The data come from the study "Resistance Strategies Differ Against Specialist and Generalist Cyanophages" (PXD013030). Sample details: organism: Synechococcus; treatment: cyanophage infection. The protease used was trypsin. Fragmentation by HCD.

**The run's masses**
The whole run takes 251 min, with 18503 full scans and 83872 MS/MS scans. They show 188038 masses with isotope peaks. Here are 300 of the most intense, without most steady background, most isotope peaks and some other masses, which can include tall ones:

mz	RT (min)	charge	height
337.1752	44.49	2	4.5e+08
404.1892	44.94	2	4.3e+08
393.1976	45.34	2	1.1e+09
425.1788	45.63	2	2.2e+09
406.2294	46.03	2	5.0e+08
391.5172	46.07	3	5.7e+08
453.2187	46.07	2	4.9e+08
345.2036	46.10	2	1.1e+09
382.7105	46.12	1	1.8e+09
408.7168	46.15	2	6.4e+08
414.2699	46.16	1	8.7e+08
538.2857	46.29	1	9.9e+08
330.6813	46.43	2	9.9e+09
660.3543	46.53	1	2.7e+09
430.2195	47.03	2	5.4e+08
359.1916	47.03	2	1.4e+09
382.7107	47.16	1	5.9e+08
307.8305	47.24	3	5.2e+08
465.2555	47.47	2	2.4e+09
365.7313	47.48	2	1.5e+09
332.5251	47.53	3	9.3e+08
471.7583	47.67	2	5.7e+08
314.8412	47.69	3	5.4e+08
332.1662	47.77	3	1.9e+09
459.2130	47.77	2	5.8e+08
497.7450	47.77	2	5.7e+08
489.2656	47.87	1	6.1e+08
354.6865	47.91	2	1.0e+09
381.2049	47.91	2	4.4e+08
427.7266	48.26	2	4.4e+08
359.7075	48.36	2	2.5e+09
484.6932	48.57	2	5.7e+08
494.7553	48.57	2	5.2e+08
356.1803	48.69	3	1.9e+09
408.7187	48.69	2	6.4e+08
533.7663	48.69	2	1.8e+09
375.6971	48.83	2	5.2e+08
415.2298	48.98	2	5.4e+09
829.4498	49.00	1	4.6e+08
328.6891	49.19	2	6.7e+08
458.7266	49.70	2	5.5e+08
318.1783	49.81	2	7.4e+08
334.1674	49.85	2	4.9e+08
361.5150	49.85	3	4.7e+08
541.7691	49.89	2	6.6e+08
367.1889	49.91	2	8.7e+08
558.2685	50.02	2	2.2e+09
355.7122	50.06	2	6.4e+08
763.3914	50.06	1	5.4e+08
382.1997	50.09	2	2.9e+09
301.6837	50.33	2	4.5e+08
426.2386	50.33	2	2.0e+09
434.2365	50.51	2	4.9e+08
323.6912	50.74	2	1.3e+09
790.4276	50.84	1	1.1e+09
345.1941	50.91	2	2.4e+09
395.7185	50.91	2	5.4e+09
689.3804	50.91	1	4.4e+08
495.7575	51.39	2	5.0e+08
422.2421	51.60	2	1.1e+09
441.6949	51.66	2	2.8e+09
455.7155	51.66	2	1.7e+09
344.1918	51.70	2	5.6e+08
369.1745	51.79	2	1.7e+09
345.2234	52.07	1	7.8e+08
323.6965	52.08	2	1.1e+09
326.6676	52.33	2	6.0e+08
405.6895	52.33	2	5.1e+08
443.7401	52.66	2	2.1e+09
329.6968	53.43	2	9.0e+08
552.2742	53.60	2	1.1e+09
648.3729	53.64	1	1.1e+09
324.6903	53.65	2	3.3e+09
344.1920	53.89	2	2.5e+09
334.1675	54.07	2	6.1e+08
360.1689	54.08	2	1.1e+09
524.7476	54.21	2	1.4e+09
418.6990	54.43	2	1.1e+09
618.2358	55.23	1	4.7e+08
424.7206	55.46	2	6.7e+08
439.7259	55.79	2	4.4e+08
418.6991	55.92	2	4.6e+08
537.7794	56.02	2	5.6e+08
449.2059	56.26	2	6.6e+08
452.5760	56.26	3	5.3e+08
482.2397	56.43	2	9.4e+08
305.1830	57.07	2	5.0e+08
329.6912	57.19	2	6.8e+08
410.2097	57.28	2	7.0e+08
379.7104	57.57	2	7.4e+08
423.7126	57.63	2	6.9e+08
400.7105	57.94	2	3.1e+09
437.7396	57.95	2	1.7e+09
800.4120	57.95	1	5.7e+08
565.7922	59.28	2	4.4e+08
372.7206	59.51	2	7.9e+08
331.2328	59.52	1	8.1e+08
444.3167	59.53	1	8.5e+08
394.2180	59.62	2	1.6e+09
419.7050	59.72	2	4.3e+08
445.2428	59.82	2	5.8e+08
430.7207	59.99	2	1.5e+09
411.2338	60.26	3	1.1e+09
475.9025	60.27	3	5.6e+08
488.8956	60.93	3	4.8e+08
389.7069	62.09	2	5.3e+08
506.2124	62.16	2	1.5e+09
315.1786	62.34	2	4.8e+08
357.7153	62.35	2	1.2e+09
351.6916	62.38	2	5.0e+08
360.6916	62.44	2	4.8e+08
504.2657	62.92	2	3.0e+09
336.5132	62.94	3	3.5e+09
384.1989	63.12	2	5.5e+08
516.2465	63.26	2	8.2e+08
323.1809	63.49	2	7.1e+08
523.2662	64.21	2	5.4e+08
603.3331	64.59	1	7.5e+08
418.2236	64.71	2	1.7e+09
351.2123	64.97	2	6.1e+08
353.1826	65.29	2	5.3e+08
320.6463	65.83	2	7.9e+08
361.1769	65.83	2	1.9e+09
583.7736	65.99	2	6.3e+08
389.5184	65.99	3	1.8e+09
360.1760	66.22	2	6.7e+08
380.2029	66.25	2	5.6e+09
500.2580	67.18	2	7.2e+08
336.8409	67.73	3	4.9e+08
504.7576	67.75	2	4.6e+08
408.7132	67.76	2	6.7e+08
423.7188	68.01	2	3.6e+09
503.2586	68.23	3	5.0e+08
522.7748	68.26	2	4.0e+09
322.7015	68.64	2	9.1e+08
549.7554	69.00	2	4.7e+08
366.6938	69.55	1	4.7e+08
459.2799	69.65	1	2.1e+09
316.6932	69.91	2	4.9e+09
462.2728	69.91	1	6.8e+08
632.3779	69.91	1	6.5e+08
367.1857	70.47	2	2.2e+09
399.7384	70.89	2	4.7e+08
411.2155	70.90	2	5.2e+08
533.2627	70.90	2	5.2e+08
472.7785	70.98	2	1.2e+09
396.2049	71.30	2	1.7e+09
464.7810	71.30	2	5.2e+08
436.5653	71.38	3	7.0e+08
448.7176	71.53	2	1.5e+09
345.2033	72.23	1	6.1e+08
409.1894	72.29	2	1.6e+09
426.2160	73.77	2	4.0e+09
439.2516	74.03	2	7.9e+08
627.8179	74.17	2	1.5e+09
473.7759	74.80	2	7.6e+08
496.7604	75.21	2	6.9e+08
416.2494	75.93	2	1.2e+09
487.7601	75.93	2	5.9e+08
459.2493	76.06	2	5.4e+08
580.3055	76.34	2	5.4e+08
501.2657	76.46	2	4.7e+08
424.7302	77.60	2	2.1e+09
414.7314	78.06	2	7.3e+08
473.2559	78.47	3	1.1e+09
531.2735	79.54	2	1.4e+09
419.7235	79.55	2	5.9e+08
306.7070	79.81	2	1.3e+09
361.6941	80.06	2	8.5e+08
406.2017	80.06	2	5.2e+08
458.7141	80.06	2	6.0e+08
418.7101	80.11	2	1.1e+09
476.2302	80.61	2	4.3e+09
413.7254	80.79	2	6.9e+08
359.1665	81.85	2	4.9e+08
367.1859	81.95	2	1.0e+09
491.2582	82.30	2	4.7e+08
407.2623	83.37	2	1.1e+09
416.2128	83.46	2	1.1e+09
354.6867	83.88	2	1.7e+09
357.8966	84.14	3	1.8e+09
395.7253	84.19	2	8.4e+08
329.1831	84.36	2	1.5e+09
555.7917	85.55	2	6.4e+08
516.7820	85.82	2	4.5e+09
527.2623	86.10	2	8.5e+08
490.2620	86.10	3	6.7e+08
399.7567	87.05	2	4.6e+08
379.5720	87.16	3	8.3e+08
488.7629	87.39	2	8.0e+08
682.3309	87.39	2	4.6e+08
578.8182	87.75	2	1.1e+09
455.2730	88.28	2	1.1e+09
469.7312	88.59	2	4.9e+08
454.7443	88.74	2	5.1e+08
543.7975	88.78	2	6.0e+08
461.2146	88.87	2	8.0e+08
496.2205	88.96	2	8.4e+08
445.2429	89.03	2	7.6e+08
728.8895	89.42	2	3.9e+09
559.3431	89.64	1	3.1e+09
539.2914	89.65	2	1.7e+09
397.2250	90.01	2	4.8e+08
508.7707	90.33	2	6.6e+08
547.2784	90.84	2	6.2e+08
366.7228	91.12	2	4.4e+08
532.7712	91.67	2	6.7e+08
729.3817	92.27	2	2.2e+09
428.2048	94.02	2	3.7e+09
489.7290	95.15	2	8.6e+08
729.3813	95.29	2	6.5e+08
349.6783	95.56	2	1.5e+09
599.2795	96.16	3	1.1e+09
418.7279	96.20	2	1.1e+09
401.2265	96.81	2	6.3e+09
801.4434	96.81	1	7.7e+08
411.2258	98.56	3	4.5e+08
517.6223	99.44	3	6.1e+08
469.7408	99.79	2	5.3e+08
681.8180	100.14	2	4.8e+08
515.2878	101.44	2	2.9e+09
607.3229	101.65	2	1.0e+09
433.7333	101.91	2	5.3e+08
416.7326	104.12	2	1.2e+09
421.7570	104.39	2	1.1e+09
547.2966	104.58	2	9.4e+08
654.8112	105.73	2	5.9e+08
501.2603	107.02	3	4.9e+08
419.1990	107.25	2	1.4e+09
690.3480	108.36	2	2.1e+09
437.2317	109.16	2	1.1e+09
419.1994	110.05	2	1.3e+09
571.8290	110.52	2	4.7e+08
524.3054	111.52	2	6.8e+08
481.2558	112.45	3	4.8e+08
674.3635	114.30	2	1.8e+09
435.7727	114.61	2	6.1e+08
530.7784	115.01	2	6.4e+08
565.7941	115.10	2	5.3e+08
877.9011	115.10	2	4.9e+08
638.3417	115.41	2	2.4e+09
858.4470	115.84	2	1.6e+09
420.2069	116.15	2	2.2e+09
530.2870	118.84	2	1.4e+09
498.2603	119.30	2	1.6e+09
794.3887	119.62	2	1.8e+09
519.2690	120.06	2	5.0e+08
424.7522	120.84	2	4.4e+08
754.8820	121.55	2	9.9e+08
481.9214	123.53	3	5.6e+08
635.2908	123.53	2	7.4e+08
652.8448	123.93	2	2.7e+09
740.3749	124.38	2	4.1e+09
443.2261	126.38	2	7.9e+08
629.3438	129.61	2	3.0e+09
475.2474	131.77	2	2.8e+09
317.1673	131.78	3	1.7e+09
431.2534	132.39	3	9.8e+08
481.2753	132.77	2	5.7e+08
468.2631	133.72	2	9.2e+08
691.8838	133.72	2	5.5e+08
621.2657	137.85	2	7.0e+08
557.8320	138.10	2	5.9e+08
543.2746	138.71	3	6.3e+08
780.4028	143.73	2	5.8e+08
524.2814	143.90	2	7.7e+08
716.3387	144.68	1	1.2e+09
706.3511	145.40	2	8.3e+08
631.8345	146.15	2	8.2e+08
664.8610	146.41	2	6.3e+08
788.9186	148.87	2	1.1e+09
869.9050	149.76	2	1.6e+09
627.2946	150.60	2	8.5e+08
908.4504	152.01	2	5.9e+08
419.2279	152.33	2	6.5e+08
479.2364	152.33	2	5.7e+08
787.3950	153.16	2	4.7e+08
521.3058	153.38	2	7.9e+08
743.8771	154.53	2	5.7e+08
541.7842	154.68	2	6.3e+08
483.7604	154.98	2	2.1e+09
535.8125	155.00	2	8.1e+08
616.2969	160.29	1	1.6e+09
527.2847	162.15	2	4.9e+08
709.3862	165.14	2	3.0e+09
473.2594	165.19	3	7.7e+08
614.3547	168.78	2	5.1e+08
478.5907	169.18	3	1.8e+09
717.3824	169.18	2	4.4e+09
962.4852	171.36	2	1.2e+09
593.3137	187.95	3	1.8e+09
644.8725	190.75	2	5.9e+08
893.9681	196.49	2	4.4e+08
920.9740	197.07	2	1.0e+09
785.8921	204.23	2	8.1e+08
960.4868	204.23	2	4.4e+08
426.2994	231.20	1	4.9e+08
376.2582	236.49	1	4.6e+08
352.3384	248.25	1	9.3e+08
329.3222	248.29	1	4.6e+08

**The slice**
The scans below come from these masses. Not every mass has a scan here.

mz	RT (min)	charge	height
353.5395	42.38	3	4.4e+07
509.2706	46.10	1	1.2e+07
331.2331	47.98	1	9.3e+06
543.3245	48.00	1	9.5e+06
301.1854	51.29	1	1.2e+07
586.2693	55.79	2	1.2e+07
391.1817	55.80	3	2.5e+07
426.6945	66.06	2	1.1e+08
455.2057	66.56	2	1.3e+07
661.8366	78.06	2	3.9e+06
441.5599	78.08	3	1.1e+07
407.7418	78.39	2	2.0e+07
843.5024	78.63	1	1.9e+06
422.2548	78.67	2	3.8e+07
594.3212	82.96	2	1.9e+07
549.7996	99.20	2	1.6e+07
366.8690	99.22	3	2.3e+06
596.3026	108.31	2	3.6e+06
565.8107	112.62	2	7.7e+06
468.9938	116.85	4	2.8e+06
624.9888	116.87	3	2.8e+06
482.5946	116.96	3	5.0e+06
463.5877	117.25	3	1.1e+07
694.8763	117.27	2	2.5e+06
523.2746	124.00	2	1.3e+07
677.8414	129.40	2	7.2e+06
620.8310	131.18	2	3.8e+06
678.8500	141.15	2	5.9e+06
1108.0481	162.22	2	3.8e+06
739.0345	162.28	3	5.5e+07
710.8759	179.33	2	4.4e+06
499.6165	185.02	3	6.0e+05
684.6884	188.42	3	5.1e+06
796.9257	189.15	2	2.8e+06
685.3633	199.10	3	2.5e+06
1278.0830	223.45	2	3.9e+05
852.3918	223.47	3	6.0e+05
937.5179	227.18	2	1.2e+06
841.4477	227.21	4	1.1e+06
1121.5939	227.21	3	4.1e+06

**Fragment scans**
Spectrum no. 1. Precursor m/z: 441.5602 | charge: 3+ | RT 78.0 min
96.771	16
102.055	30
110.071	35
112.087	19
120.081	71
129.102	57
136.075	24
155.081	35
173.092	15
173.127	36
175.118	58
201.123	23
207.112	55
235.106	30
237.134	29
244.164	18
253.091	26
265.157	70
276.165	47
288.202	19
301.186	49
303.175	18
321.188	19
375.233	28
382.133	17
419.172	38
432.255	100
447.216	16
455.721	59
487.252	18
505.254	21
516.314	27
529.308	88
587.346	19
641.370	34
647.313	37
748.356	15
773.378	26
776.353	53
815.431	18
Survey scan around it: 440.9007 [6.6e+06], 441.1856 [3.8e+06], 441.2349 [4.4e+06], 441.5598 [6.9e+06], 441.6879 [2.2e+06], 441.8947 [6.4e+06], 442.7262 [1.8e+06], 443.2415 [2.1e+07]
Assigned peaks: 102.055 is a1+, 110.071 is H immonium, 112.087 is R-NH3 immonium, 155.081 is internal PG, 173.092 is a2+, 173.127 is internal VT-CO, 175.118 is y1+, 201.123 is internal VT, 237.134 is internal VH, 253.091 is internal HD, 265.157 is y5++, 276.165 is y2+, 375.233 is y3+, 382.133 is internal HDE, 432.255 is y4+, 455.721 is y8++, 505.254 is y9++, 529.308 is y5+, 647.313 is b6-H2O+, 773.378 is y7+, 776.353 is b7-H2O+
Call: EAIVHDEPGVTR (confidence 0.99)

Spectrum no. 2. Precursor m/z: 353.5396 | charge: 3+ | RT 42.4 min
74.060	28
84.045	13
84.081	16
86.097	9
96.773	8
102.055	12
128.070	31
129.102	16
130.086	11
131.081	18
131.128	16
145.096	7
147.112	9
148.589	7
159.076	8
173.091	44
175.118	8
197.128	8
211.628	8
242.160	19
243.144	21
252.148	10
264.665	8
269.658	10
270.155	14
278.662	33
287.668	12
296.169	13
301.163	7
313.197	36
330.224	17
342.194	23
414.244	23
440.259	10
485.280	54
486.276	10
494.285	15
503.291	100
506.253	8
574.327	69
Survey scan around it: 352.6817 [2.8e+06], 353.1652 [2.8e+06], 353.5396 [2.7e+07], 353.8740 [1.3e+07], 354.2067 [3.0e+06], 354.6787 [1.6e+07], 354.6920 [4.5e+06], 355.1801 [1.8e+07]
Assigned peaks: 84.045 is Q-NH3 immonium, 86.097 is L/I immonium, 131.081 is a2+, 159.076 is b2+, 175.118 is y1+, 243.144 is b5++, 252.148 is y4++, 269.658 is b6-H2O++, 278.662 is b6++, 287.668 is y5++, 414.244 is internal VRAS, 485.280 is b5+, 503.291 is y4+, 574.327 is y5+
Call: SAAVRASLQR (confidence 0.60); alternatively SAARVASLQR (confidence 0.05); alternatively something unlisted (confidence 0.35)

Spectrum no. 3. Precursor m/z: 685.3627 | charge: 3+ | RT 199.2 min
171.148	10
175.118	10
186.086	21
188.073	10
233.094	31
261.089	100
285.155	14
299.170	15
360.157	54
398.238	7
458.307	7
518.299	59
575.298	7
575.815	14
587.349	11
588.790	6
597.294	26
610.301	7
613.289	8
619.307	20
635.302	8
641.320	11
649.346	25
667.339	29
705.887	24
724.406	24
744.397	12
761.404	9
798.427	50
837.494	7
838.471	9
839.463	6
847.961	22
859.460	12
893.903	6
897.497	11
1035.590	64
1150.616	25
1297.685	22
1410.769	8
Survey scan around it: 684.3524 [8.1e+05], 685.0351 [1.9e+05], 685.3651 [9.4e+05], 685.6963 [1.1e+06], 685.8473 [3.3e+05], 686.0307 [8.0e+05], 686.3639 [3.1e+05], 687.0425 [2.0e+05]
Assigned peaks: 175.118 is y1+, 186.086 is internal GQ, 233.094 is a2+, 261.089 is b2+, 285.155 is internal VGQ, 299.170 is internal GQL, 360.157 is b3+, 398.238 is internal VGQL, 458.307 is y4+, 518.299 is y9++, 575.815 is y10++, 587.349 is y5+, 649.346 is y11++, 705.887 is y12++, 724.406 is y6+, 761.404 is y13-NH3++, 798.427 is y14++, 837.494 is y7+, 847.961 is y15++, 897.497 is y16++, 1035.590 is y9+, 1150.616 is y10+, 1297.685 is y11+, 1410.769 is y12+
Call: MEVVGQLFDPTLHEAVLR (confidence 0.99)

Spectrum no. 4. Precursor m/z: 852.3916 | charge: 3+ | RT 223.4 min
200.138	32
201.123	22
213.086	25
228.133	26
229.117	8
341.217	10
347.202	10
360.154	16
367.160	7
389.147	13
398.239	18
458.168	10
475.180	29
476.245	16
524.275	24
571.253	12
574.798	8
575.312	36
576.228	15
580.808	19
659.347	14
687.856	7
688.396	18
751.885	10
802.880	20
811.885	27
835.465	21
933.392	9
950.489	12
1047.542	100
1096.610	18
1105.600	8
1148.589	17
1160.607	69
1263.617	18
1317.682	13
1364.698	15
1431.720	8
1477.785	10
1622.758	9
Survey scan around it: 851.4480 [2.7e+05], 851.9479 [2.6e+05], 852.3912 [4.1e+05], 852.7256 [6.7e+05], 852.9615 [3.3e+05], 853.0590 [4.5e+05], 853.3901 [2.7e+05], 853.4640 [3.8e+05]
Assigned peaks: 201.123 is a2+, 213.086 is internal PD, 229.117 is b2+, 347.202 is y3+, 360.154 is internal PDF, 389.147 is b3+, 458.168 is b4-H2O+, 475.180 is internal PDFD, 476.245 is y4+, 524.275 is y9++, 571.253 is b5-H2O+, 574.798 is y10++, 575.312 is y5+, 576.228 is internal PDFDT, 688.396 is y6+, 802.880 is y14-H2O++, 811.885 is y14++, 835.465 is y7+, 933.392 is b9+, 950.489 is y8+, 1047.542 is y9+, 1148.589 is y10+, 1263.617 is y11+, 1622.758 is y14+
Call: DIC[+57.0215]SLSAGEPDFDTPDFIVEATR (confidence 0.99)

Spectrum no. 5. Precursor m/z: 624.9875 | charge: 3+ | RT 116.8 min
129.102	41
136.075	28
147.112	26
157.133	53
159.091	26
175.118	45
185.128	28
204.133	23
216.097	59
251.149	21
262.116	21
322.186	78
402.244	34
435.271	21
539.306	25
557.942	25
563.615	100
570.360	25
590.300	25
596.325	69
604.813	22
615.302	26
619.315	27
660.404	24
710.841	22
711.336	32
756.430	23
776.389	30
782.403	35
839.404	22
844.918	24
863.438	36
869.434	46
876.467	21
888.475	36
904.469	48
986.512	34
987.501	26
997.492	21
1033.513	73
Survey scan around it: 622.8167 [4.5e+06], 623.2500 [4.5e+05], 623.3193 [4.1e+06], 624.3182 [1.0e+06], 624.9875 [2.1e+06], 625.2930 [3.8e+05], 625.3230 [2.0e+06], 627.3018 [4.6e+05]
Assigned peaks: 157.133 is a2+, 159.091 is W immonium, 175.118 is y1+, 185.128 is b2+, 216.097 is internal QS, 251.149 is internal IH, 322.186 is b3+, 402.244 is y4+, 435.271 is b4+, 539.306 is y5+, 563.615 is y15+++, 596.325 is y6+, 619.315 is precursor-NH3+++, 710.841 is y13-H2O++, 711.336 is y13-NH3++, 776.389 is y14++, 782.403 is y7+, 844.918 is y15++, 869.434 is y8+, 876.467 is b8+, 986.512 is b9-H2O+, 987.501 is b9-NH3+, 997.492 is y9+
Call: AIHLQQGQQSWGHGLGR (confidence 0.99)

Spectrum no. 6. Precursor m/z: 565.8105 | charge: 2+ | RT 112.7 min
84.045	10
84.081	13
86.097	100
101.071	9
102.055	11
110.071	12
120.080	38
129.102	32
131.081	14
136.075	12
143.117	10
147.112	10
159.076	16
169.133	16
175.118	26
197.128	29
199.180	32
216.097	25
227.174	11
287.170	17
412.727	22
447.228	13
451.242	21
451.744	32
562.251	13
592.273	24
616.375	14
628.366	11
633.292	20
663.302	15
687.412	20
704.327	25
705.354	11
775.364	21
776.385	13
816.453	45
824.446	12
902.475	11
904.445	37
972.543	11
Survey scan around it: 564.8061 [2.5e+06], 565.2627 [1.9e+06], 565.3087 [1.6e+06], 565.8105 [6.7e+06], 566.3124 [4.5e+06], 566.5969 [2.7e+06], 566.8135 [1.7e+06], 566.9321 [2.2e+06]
Assigned peaks: 84.045 is E-H2O immonium, 86.097 is L/I immonium, 102.055 is E immonium, 131.081 is a2+, 159.076 is b2+, 175.118 is y1+, 216.097 is b3+, 616.375 is y6+, 687.412 is y7+, 816.453 is y8+, 972.543 is y10+
Call: SAGVEASLAVAR (confidence 0.99)

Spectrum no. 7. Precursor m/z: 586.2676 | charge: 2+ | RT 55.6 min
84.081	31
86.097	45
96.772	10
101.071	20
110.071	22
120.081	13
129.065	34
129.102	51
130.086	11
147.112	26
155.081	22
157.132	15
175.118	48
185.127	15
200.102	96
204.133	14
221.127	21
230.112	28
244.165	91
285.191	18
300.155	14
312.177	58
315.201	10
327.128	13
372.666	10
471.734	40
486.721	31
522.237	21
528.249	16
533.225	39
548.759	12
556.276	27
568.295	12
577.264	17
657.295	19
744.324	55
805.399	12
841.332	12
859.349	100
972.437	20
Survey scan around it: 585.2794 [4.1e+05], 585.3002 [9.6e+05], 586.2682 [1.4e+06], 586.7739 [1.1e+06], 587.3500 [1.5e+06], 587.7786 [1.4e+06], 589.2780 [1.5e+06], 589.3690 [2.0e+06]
Assigned peaks: 86.097 is L/I immonium, 101.071 is a2+, 110.071 is H immonium, 129.065 is b2+, 157.132 is internal AL-CO, 175.118 is y1+, 185.127 is internal AL, 200.102 is b3+, 300.155 is internal ALD, 312.177 is y2+, 372.666 is y6++, 486.721 is y8++, 522.237 is y9++, 528.249 is y4+, 577.264 is precursor-H2O++, 657.295 is y5+, 744.324 is y6+, 859.349 is y7+, 972.437 is y8+
Call: GAALDSETDHR (confidence 0.99)

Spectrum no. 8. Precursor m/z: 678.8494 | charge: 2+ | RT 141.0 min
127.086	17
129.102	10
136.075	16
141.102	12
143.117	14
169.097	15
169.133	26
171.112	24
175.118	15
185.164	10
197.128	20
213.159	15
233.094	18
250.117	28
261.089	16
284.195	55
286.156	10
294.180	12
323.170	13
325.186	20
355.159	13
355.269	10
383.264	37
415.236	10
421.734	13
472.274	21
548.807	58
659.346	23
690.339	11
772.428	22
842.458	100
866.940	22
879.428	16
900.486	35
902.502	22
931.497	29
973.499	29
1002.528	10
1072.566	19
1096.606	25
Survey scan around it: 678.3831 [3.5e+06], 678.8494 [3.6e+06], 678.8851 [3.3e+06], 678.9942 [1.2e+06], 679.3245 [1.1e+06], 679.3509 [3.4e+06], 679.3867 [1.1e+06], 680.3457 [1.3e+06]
Assigned peaks: 175.118 is y1+, 233.094 is a2+, 261.089 is b2+, 325.186 is internal PVQ, 548.807 is y10++, 659.346 is y6+, 772.428 is y7+, 900.486 is y8+, 1096.606 is y10+
Call: MEPVQINADAIR (confidence 0.90)
Probable co-eluting peptide: AVIVMPATTPEVK, 2+, precursor 678.38. Ions: 171.112 is b2+, 284.195 is b3+, 383.264 is b4+, 472.274 is y4+, 842.458 is y8+, 973.499 is y9+, 1072.566 is y10+

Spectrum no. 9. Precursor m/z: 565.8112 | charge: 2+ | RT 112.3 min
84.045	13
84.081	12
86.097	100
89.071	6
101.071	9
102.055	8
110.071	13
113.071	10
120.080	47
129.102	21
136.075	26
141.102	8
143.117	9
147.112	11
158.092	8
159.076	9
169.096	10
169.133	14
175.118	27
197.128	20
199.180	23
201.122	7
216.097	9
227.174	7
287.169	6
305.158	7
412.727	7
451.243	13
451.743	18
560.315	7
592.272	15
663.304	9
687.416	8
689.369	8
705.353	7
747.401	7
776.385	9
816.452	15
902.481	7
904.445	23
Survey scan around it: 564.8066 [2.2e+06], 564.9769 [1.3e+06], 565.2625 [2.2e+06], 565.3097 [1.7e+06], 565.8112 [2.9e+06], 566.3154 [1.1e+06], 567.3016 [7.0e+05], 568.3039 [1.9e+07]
Same precursor as scan 6 and at about the same time. The peaks in common include scan 6's b2+, b3+, y1+, y7+ and y8+.
Assigned peaks: 84.045 is E-H2O immonium, 86.097 is L/I immonium, 102.055 is E immonium, 158.092 is y1-NH3+, 159.076 is b2+, 175.118 is y1+, 216.097 is b3+, 687.416 is y7+, 816.452 is y8+
Call: SAGVEASLAVAR (confidence 0.90)

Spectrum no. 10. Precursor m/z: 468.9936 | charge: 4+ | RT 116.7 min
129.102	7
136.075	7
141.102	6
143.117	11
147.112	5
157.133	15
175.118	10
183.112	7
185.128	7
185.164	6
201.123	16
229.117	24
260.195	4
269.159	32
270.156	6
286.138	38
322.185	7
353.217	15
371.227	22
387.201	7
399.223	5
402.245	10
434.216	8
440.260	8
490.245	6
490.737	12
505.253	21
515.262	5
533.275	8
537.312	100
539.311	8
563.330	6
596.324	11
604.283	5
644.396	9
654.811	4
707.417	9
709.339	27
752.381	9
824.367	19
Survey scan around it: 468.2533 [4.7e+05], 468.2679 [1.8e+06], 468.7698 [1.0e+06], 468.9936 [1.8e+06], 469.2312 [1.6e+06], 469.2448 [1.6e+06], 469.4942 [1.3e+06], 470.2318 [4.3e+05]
The same neutral mass as scan 5, in a different charge state and at about the same time. Recurring here: that scan's b2+, b3+, y1+, y4+ and y6+.
Assigned peaks: 157.133 is a2+, 175.118 is y1+, 185.128 is b2+, 270.156 is y5++, 322.185 is b3+, 402.245 is y4+, 490.245 is y9-H2O++, 490.737 is y9-NH3++, 563.330 is b5+, 596.324 is y6+
Call: AIHLQQGQQSWGHGLGR (confidence 0.90)
Probable co-eluting peptide: LDGIPPAPR, 2+, precursor 468.27. Ions: 229.117 is b2+, 286.138 is b3+, 399.223 is b4+, 440.260 is y4+, 537.312 is y5+, 707.417 is y7+

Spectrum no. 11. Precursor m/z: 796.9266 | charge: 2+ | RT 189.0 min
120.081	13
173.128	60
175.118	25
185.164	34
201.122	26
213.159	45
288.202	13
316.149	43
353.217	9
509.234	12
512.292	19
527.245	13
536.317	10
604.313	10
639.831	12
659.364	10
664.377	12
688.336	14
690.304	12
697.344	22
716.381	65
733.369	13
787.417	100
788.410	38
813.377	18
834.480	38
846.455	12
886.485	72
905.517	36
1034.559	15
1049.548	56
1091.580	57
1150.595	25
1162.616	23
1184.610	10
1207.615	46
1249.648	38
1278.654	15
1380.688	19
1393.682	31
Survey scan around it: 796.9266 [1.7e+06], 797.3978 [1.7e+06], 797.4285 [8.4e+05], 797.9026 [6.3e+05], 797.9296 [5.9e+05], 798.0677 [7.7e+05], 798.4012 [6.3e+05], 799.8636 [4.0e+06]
Assigned peaks: 120.081 is F immonium, 175.118 is y1+, 185.164 is a2+, 213.159 is b2+, 288.202 is y2+, 536.317 is y4+, 664.377 is y5+, 688.336 is b7+, 788.410 is precursor-NH3++, 834.480 is y7+, 905.517 is y8+, 1034.559 is y9+, 1091.580 is y10+, 1162.616 is y11+, 1249.648 is y12+, 1380.688 is y13+
Call: VLMSAGEAGLQTFIR (confidence 0.99)

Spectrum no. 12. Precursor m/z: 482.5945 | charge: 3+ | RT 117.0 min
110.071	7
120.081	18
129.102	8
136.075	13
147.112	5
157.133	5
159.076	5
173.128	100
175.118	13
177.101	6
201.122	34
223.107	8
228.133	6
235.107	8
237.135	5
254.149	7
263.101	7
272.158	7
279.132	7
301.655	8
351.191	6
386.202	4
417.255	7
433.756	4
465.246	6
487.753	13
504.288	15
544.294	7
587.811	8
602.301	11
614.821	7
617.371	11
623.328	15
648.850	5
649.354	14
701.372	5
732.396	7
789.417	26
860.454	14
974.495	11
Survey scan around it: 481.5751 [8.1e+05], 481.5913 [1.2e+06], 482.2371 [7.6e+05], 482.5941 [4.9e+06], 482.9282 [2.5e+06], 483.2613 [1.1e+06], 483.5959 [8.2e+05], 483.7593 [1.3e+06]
Assigned peaks: 159.076 is internal AS, 173.128 is a2+, 175.118 is y1+, 201.122 is b2+, 228.133 is internal LN, 254.149 is b3-H2O+, 272.158 is b3+, 386.202 is internal ASLN, 417.255 is y3+, 487.753 is y9++, 504.288 is y4+, 544.294 is y10++, 587.811 is y11++, 614.821 is y12-NH3++, 617.371 is y5+, 623.328 is y12++, 732.396 is y6+, 789.417 is y7+, 860.454 is y8+, 974.495 is y9+
Call: SLASLNAGDLSGK[+57.0215]R (confidence 0.75); alternatively something unlisted (confidence 0.25)

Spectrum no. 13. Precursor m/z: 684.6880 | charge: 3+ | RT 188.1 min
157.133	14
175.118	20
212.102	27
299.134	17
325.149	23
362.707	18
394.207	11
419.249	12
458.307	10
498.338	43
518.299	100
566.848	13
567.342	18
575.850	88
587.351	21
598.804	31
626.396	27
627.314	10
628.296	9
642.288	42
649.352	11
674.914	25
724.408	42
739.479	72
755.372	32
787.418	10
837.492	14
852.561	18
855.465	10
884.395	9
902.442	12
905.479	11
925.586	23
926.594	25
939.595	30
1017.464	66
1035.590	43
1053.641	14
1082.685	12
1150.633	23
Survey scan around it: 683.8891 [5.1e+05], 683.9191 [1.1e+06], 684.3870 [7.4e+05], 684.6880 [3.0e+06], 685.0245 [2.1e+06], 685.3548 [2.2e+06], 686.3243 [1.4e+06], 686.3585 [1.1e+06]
Compared with scan 3, this peptide measures about 2.02 Da lighter. The peaks in common include that scan's y1+, y4+, y5+, y6+, y7+, y9+, y9++ and y11++.
Assigned peaks: 175.118 is y1+, 362.707 is y6++, 419.249 is y7++, 458.307 is y4+, 518.299 is y9++, 587.351 is y5+, 642.288 is b6+, 649.352 is y11++, 724.408 is y6+, 755.372 is b7+, 837.492 is y7+, 902.442 is b8+, 1017.464 is b9+, 1035.590 is y9+
Call: M[+15.9949]E[-18.0106]VVGQLFDPTLHEAVLR (confidence 0.80); alternatively something unlisted (confidence 0.20)

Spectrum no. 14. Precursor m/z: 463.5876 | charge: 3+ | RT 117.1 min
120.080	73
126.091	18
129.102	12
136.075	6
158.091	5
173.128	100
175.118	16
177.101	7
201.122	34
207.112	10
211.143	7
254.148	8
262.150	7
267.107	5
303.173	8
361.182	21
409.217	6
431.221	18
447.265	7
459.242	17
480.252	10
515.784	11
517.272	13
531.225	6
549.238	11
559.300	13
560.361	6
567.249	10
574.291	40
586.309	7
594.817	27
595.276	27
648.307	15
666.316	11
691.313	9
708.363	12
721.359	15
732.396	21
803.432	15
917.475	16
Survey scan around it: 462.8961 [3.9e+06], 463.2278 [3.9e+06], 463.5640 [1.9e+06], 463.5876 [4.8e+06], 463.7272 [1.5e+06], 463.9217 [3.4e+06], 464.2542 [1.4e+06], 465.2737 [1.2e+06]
Assigned peaks: 158.091 is y1-NH3+, 173.128 is a2+, 175.118 is y1+, 201.122 is b2+, 254.148 is b3-H2O+, 447.265 is y4+, 459.242 is y9++, 515.784 is y10++, 559.300 is y11++, 594.817 is y12++, 732.396 is y7+, 803.432 is y8+, 917.475 is y9+
Call: SLASLNAGDLSGKR (confidence 0.99)
Probable co-eluting peptide: EHGGVSVFGGVGER, 3+, precursor 462.90. Ions: 267.107 is b2+, 361.182 is y3+, 517.272 is y5+, 567.249 is b6+, 574.291 is y6+, 666.316 is b7+, 721.359 is y7+

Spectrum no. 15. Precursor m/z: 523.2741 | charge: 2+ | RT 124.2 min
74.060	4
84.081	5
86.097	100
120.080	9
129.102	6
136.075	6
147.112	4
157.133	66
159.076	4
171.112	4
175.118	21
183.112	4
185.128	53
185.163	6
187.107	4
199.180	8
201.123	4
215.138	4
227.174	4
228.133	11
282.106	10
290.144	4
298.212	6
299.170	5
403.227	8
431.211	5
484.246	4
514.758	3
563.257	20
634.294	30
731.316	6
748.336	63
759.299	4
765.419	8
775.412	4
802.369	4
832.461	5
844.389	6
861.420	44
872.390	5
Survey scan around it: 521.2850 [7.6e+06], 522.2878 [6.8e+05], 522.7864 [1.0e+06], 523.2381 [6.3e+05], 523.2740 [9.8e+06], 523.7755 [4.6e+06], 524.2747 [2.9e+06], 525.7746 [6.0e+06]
Assigned peaks: 86.097 is L/I immonium, 157.133 is a2+, 175.118 is y1+, 185.128 is b2+, 199.180 is internal LL-CO, 227.174 is internal LL, 228.133 is internal LN, 290.144 is y2+, 298.212 is b3+, 299.170 is internal LNA, 403.227 is y3+, 431.211 is y7++, 514.758 is precursor-NH3++, 563.257 is y4+, 634.294 is y5+, 731.316 is y6-NH3+, 748.336 is y6+, 844.389 is y7-NH3+, 861.420 is y7+
Call: ALLNAC[+57.0215]LDR (confidence 0.99)

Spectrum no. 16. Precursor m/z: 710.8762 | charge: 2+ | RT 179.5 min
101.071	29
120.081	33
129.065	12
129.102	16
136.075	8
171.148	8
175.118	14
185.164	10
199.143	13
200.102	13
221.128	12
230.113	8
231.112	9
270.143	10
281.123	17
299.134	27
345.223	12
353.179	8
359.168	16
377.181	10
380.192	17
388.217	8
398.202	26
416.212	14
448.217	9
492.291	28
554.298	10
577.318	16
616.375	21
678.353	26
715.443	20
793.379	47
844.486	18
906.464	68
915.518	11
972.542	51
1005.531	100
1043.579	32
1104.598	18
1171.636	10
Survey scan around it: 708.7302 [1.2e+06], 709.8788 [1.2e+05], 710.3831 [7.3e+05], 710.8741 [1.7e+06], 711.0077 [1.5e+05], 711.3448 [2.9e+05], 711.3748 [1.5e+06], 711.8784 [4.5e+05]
Assigned peaks: 101.071 is a2+, 120.081 is F immonium, 129.065 is b2+, 171.148 is internal VV-CO, 175.118 is y1+, 199.143 is internal VV, 299.134 is b4-H2O+, 345.223 is y3+, 388.217 is a5+, 398.202 is b5-H2O+, 416.212 is b5+, 492.291 is y4+, 678.353 is y6+, 793.379 is y7+, 906.464 is y8+, 1005.531 is y9+, 1104.598 is y10+
Call: GASTVVLDADFGLR (confidence 0.99)

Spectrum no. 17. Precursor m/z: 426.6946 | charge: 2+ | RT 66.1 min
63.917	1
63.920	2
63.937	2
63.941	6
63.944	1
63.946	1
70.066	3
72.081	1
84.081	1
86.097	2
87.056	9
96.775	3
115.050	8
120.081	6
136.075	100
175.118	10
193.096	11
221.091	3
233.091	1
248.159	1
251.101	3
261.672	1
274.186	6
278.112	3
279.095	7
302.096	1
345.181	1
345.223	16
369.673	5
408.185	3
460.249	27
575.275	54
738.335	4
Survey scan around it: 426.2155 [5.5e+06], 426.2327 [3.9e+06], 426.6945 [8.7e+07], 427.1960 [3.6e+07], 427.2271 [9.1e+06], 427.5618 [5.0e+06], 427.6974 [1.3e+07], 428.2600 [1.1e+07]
Assigned peaks: 72.081 is V immonium, 87.056 is a2+, 115.050 is b2+, 136.075 is Y immonium, 175.118 is y1+, 193.096 is internal GY-CO, 221.091 is internal GY, 251.101 is internal YD-CO, 274.186 is y2+, 278.112 is b3+, 279.095 is internal YD, 302.096 is internal DDA, 345.223 is y3+, 369.673 is y6++, 460.249 is y4+, 575.275 is y5+, 738.335 is y6+
Call: GGYDDAVR (confidence 0.99)

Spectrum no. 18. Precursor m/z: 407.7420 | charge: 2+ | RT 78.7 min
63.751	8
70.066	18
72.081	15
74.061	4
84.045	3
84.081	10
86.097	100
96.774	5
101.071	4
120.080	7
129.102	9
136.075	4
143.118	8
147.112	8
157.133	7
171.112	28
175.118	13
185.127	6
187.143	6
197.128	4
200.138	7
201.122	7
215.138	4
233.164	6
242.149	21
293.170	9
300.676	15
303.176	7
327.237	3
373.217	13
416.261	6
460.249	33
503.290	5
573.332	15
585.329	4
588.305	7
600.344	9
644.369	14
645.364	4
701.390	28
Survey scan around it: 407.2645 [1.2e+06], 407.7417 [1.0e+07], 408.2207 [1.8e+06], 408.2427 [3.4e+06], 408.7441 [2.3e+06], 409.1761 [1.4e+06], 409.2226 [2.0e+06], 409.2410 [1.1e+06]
Assigned peaks: 70.066 is P immonium, 74.061 is T immonium, 86.097 is L/I immonium, 143.118 is a2+, 157.133 is internal AL-CO, 171.112 is b2+, 175.118 is y1+, 185.127 is internal AL, 201.122 is internal LS, 242.149 is b3+, 373.217 is y3+, 460.249 is y4+, 573.332 is y5+, 644.369 is y6+, 701.390 is y7+
Call: LGALSPTR (confidence 0.90)

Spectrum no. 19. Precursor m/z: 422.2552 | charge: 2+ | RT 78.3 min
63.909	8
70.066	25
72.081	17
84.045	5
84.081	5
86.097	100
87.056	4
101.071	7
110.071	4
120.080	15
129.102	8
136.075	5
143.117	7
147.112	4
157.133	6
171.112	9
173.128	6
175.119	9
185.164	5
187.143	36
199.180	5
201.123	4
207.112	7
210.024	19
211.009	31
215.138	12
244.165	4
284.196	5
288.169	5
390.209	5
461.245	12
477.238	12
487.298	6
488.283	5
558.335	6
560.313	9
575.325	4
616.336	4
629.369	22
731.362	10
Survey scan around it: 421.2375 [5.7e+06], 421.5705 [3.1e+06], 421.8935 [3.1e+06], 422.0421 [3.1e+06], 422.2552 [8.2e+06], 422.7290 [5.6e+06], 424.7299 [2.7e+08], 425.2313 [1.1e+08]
Assigned peaks: 72.081 is V immonium, 86.097 is L/I immonium, 143.117 is internal AV-CO, 171.112 is internal AV, 175.119 is y1+, 187.143 is a2+, 215.138 is b2+, 487.298 is y5+, 558.335 is y6+, 629.369 is y7+
Call: TLAAAAVAR (confidence 0.99)

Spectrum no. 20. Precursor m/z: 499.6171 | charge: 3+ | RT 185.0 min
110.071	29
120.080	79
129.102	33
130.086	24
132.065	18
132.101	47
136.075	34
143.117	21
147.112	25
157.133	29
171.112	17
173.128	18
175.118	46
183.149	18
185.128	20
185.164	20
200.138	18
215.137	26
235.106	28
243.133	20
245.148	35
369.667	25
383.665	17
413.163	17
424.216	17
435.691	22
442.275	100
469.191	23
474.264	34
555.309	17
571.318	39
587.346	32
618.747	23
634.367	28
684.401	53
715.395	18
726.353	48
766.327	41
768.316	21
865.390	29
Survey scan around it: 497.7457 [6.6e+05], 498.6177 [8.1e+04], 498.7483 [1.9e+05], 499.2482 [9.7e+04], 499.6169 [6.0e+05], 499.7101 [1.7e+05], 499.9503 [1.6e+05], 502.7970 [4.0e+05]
Assigned peaks: 129.102 is y1-H2O+, 130.086 is y1-NH3+, 147.112 is y1+, 424.216 is b5-H2O+, 474.264 is y4+, 555.309 is b6+, 587.346 is y5+, 684.401 is y13++, 715.395 is y6+
Call: EAALGLVQQLAQQK (confidence 0.90)

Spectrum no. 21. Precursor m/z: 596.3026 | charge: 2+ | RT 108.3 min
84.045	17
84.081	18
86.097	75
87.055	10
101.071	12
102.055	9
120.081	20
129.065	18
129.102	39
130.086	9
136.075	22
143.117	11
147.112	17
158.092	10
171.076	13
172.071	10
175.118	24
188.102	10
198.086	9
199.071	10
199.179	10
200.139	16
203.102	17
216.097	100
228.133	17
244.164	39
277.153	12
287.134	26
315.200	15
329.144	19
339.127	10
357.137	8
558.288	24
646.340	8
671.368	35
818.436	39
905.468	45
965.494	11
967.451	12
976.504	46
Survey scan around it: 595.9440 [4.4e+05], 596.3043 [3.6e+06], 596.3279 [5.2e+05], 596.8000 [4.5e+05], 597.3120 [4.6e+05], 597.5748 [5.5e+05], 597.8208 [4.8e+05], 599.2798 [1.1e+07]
Assigned peaks: 84.045 is E-H2O immonium, 84.081 is K-NH3 immonium, 86.097 is L/I immonium, 87.055 is N immonium, 102.055 is E immonium, 120.081 is F immonium, 129.102 is y1-H2O+, 130.086 is y1-NH3+, 147.112 is y1+, 188.102 is a2+, 198.086 is b2-H2O+, 199.071 is b2-NH3+, 200.139 is internal IN-CO, 216.097 is b2+, 228.133 is internal IN, 244.164 is y2+, 287.134 is b3+, 315.200 is y3+, 357.137 is b4-NH3+, 558.288 is y5+, 671.368 is y6+, 818.436 is y7+, 905.468 is y8+, 976.504 is y9+
Call: TNASFINEAPK (confidence 0.99)

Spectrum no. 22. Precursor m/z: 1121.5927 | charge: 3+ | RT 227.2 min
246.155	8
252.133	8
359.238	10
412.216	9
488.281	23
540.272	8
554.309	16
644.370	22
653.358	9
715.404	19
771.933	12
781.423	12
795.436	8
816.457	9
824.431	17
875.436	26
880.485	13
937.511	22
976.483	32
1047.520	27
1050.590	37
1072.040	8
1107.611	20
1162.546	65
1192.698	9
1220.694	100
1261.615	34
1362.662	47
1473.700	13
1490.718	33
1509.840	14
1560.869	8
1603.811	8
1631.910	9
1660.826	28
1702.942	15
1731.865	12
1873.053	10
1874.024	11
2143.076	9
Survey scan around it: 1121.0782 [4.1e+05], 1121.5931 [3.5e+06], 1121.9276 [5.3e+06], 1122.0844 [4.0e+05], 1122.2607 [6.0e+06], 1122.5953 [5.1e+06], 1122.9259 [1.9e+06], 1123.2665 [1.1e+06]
Assigned peaks: 246.155 is y2+, 359.238 is y3+, 412.216 is internal PATAA, 488.281 is y4+, 554.309 is b10++, 644.370 is y6+, 715.404 is y7+, 771.933 is b15-H2O++, 816.457 is b16++, 824.431 is b7+, 875.436 is y8+, 880.485 is b18++, 937.511 is b8+, 976.483 is y9+, 1047.520 is y10+, 1050.590 is b9+, 1072.040 is y22++, 1107.611 is b10+, 1162.546 is y11+, 1192.698 is a11+, 1220.694 is b11+, 1261.615 is y12+, 1362.662 is y13+, 1473.700 is y14-NH3+, 1490.718 is y14+, 1560.869 is b15+, 1603.811 is y15+, 1631.910 is b16+, 1660.826 is y16+, 1702.942 is b17+, 1731.865 is y17+, 1873.053 is b19+, 2143.076 is y22+
Call: RQPEALELIGLPATAAAGLQTVDATC[+57.0215]AGVELAR (confidence 0.99)

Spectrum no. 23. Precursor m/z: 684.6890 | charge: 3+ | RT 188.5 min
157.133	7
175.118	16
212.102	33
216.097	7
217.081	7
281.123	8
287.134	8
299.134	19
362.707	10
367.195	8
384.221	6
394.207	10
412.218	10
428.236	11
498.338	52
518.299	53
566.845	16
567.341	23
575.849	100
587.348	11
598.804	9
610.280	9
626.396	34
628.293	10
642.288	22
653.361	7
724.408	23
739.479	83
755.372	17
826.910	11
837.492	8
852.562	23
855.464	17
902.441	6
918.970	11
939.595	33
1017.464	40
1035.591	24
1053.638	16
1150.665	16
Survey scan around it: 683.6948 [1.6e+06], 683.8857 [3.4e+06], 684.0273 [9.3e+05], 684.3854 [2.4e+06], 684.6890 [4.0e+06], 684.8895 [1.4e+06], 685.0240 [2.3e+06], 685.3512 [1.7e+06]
Assigned peaks: 175.118 is y1+, 362.707 is y6++, 367.195 is internal E[-18.0106]VVG, 384.221 is internal VVGQ, 518.299 is y9++, 587.348 is y5+, 642.288 is b6+, 724.408 is y6+, 755.372 is b7+, 837.492 is y7+, 902.441 is b8+, 1017.464 is b9+, 1035.591 is y9+
Call: M[+15.9949]E[-18.0106]VVGQLFDPTLHEAVLR (confidence 0.35); alternatively something unlisted (confidence 0.65)

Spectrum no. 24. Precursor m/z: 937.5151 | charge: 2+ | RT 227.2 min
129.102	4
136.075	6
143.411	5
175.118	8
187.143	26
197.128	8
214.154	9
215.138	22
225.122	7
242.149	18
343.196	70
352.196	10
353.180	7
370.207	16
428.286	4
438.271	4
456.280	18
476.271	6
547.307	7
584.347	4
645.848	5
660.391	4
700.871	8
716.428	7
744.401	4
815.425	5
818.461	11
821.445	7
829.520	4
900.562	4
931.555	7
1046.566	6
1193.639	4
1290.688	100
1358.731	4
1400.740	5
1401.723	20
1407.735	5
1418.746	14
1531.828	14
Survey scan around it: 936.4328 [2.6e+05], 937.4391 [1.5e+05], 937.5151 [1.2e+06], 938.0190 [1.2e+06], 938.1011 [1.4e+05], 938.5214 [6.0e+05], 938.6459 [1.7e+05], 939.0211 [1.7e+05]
Assigned peaks: 129.102 is y1-H2O+, 187.143 is a2+, 197.128 is b2-H2O+, 214.154 is internal IQ-CO, 215.138 is b2+, 242.149 is internal IQ, 343.196 is b3+, 370.207 is internal QIQ, 428.286 is a4+, 438.271 is b4-H2O+, 456.280 is b4+, 476.271 is y4+, 547.307 is y5+, 645.848 is y12++, 660.391 is y6+, 700.871 is y13-H2O++, 818.461 is y8+, 821.445 is y15-H2O++, 1046.566 is y10+, 1193.639 is y11+, 1290.688 is y12+, 1400.740 is y13-H2O+, 1401.723 is y13-NH3+, 1418.746 is y13+, 1531.828 is y14+
Call: TIQIQPFDISALASIEK (confidence 0.99)

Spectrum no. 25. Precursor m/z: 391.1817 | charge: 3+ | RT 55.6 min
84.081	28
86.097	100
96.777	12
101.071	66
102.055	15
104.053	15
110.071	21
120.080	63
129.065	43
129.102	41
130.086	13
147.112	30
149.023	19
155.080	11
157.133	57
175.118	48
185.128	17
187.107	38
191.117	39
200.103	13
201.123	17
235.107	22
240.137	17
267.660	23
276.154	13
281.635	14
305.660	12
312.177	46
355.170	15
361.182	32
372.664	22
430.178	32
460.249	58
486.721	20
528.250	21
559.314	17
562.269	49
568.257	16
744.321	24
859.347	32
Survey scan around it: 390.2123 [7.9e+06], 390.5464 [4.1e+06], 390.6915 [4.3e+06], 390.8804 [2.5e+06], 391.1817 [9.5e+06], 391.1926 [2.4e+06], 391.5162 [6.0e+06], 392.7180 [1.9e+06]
The same neutral mass as scan 7, at another charge and at about the same time. Recurring here: that scan's b3+, y1+, y2+, y4+, y6+, y6++, y7+ and y8++.
Assigned peaks: 86.097 is L/I immonium, 101.071 is a2+, 102.055 is E immonium, 110.071 is H immonium, 129.065 is b2+, 157.133 is internal AL-CO, 175.118 is y1+, 185.128 is internal AL, 200.103 is b3+, 312.177 is y2+, 372.664 is y6++, 430.178 is y7++, 486.721 is y8++, 528.250 is y4+, 744.321 is y6+, 859.347 is y7+
Call: GAALDSETDHR (confidence 0.99)

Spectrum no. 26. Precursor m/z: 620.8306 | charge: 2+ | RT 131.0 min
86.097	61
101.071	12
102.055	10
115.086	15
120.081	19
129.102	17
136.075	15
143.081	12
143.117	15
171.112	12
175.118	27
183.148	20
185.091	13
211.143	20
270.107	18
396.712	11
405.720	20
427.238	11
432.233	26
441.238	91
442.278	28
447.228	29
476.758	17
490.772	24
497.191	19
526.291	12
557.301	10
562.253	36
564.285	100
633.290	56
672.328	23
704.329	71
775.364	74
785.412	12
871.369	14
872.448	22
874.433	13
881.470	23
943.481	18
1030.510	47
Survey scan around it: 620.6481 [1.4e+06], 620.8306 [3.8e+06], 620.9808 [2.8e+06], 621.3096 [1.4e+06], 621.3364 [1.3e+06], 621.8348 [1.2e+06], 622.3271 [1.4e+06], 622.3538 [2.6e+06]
Assigned peaks: 86.097 is L/I immonium, 175.118 is y1+, 183.148 is a2+, 211.143 is b2+, 270.107 is internal DGP, 442.278 is y4+, 557.301 is y5+, 564.285 is y11++, 672.328 is y6+, 785.412 is y7+, 872.448 is y8+, 943.481 is y9+, 1030.510 is y10+
Call: LPSASIDDGPLR (confidence 0.99)

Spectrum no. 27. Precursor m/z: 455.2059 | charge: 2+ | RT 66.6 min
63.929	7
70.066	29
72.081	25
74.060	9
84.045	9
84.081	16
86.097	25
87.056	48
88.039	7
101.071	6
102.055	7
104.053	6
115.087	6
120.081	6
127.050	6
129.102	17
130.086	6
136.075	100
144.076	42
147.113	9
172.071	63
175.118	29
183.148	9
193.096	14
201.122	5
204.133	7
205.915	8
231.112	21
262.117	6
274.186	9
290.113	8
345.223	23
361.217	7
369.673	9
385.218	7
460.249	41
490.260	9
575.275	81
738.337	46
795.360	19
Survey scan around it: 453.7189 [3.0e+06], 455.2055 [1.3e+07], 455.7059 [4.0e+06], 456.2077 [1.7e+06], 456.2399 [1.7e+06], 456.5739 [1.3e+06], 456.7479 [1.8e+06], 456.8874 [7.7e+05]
Against scan 17, this peptide measures about 57.02 Da heavier. Shared peaks include scan 17's y1+, y2+, y3+, y4+, y5+, y6+ and y6++. Moved by the same mass: scan 17's b2+ to 172.071.
Assigned peaks: 72.081 is V immonium, 87.056 is a1+, 88.039 is D immonium, 136.075 is Y immonium, 144.076 is a2+, 172.071 is b2+, 175.118 is y1+, 274.186 is y2+, 345.223 is y3+, 369.673 is y6++, 460.249 is y4+, 575.275 is y5+, 738.337 is y6+, 795.360 is y7+
Call: [+57.0215]-GGYDDAVR (confidence 0.85); alternatively something unlisted (confidence 0.15)

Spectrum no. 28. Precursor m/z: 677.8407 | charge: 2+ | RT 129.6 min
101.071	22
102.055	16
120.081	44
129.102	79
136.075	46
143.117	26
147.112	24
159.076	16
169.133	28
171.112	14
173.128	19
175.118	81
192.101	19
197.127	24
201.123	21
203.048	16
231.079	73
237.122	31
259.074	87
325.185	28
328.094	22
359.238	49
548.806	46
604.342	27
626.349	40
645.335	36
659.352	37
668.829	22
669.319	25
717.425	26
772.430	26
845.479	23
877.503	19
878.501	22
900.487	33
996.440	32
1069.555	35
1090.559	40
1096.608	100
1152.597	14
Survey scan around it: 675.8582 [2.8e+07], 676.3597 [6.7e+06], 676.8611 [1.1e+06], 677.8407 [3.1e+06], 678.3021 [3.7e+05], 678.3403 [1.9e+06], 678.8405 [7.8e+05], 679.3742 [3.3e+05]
Relative to scan 8, the neutral mass is about 2.02 Da lighter. The peaks in common include that scan's y1+, y7+, y8+, y10+ and y10++. Shifted by that mass: that scan's b2+ to 259.074.
Assigned peaks: 101.071 is Q immonium, 169.133 is internal PV-CO, 175.118 is y1+, 197.127 is internal PV, 231.079 is a2+, 259.074 is b2+, 325.185 is internal PVQ, 359.238 is y3+, 548.806 is y10++, 668.829 is precursor-H2O++, 772.430 is y7+, 900.487 is y8+, 996.440 is b9+, 1096.608 is y10+
Call: M[+15.9949]E[-18.0106]PVQINADAIR (confidence 0.90)

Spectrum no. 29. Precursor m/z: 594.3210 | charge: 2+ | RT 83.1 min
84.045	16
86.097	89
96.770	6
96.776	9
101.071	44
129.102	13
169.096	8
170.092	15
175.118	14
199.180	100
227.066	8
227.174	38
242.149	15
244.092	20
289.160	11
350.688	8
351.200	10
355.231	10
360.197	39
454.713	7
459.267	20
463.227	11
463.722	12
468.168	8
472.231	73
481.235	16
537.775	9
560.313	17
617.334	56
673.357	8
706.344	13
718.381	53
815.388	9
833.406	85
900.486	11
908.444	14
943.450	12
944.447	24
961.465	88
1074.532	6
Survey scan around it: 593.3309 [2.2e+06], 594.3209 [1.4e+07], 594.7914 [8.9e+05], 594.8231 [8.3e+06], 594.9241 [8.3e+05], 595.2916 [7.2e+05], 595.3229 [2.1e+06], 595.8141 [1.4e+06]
Assigned peaks: 84.045 is Q-NH3 immonium, 86.097 is L/I immonium, 101.071 is Q immonium, 175.118 is y1+, 199.180 is a2+, 227.174 is b2+, 242.149 is internal LQ, 244.092 is internal QD, 289.160 is y2+, 350.688 is y7-H2O++, 355.231 is b3+, 360.197 is y3+, 459.267 is y4+, 472.231 is y9-H2O++, 481.235 is y9++, 537.775 is y10++, 560.313 is y5+, 617.334 is y6+, 718.381 is y7+, 833.406 is y8+, 943.450 is y9-H2O+, 944.447 is y9-NH3+, 961.465 is y9+
Call: LLQDTGTVANR (confidence 0.99)

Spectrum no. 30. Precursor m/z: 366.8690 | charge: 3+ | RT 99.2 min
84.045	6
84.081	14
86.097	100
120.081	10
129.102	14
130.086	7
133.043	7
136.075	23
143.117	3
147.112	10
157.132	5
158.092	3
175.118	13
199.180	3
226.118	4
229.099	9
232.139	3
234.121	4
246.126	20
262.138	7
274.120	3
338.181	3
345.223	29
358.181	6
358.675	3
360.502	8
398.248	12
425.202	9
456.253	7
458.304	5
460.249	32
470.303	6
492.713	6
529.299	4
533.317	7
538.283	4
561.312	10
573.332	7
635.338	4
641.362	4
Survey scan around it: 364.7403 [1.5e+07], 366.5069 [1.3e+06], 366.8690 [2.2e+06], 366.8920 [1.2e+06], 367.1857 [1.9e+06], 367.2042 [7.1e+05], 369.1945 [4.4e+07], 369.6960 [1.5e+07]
Assigned peaks: 84.081 is K-NH3 immonium, 86.097 is L/I immonium, 129.102 is y1-H2O+, 130.086 is y1-NH3+, 136.075 is Y immonium, 147.112 is y1+, 262.138 is y2+, 398.248 is b4+, 425.202 is y3+, 533.317 is a5+, 538.283 is y4+, 561.312 is b5+
Call: RALGYIYDK (confidence 0.99)

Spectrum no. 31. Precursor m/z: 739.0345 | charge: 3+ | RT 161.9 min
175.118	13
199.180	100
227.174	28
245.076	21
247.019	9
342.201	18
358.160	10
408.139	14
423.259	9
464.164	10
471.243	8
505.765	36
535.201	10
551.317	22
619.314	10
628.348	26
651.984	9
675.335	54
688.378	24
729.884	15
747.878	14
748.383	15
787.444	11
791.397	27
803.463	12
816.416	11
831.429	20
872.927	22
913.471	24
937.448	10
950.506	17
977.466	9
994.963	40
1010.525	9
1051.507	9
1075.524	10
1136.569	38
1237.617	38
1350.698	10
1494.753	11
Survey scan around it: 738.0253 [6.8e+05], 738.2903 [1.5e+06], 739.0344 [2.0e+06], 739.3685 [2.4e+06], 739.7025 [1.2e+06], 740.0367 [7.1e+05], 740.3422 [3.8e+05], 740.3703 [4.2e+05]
Assigned peaks: 199.180 is a2+, 227.174 is b2+, 245.076 is internal DE, 342.201 is b3+, 358.160 is internal IDE, 408.139 is internal DEY, 423.259 is y3+, 471.243 is b4+, 551.317 is y5+, 619.314 is y11++, 688.378 is y6+, 747.878 is y14++, 748.383 is y14++ iso1, 787.444 is y7+, 791.397 is y15++, 872.927 is y16++, 937.448 is y17++, 950.506 is y8+, 994.963 is y18++, 1051.507 is y19++, 1237.617 is y11+, 1350.698 is y12+, 1494.753 is y14+
Call: IIDEYSGSLTGEYVHGAYLK (confidence 0.99)

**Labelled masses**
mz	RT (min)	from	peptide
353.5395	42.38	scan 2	SAAVRASLQR (uncertain)
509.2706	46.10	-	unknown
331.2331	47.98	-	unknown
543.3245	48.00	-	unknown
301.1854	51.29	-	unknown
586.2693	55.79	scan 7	GAALDSETDHR
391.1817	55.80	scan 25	GAALDSETDHR
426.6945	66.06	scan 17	GGYDDAVR
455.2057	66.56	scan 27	[+57.0215]-GGYDDAVR
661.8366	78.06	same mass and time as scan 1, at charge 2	EAIVHDEPGVTR
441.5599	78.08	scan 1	EAIVHDEPGVTR
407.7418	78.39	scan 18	LGALSPTR
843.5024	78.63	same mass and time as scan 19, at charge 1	TLAAAAVAR
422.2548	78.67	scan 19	TLAAAAVAR
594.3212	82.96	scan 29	LLQDTGTVANR
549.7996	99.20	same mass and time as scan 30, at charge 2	RALGYIYDK
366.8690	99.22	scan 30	RALGYIYDK
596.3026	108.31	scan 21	TNASFINEAPK
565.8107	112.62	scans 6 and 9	SAGVEASLAVAR
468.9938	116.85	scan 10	AIHLQQGQQSWGHGLGR
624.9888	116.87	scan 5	AIHLQQGQQSWGHGLGR
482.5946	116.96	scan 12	SLASLNAGDLSGK[+57.0215]R (uncertain)
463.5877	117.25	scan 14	SLASLNAGDLSGKR
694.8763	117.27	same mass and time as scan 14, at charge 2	SLASLNAGDLSGKR
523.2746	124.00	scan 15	ALLNAC[+57.0215]LDR
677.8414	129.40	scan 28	M[+15.9949]E[-18.0106]PVQINADAIR
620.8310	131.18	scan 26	LPSASIDDGPLR
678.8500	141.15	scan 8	MEPVQINADAIR
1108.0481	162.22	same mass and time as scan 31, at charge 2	IIDEYSGSLTGEYVHGAYLK
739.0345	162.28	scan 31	IIDEYSGSLTGEYVHGAYLK
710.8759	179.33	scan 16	GASTVVLDADFGLR
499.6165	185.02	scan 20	EAALGLVQQLAQQK
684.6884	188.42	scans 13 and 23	M[+15.9949]E[-18.0106]VVGQLFDPTLHEAVLR (uncertain)
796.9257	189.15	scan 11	VLMSAGEAGLQTFIR
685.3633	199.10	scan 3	MEVVGQLFDPTLHEAVLR
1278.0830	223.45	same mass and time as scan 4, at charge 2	DIC[+57.0215]SLSAGEPDFDTPDFIVEATR
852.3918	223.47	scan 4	DIC[+57.0215]SLSAGEPDFDTPDFIVEATR
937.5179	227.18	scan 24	TIQIQPFDISALASIEK
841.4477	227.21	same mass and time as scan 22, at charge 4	RQPEALELIGLPATAAAGLQTVDATC[+57.0215]AGVELAR
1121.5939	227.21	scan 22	RQPEALELIGLPATAAAGLQTVDATC[+57.0215]AGVELAR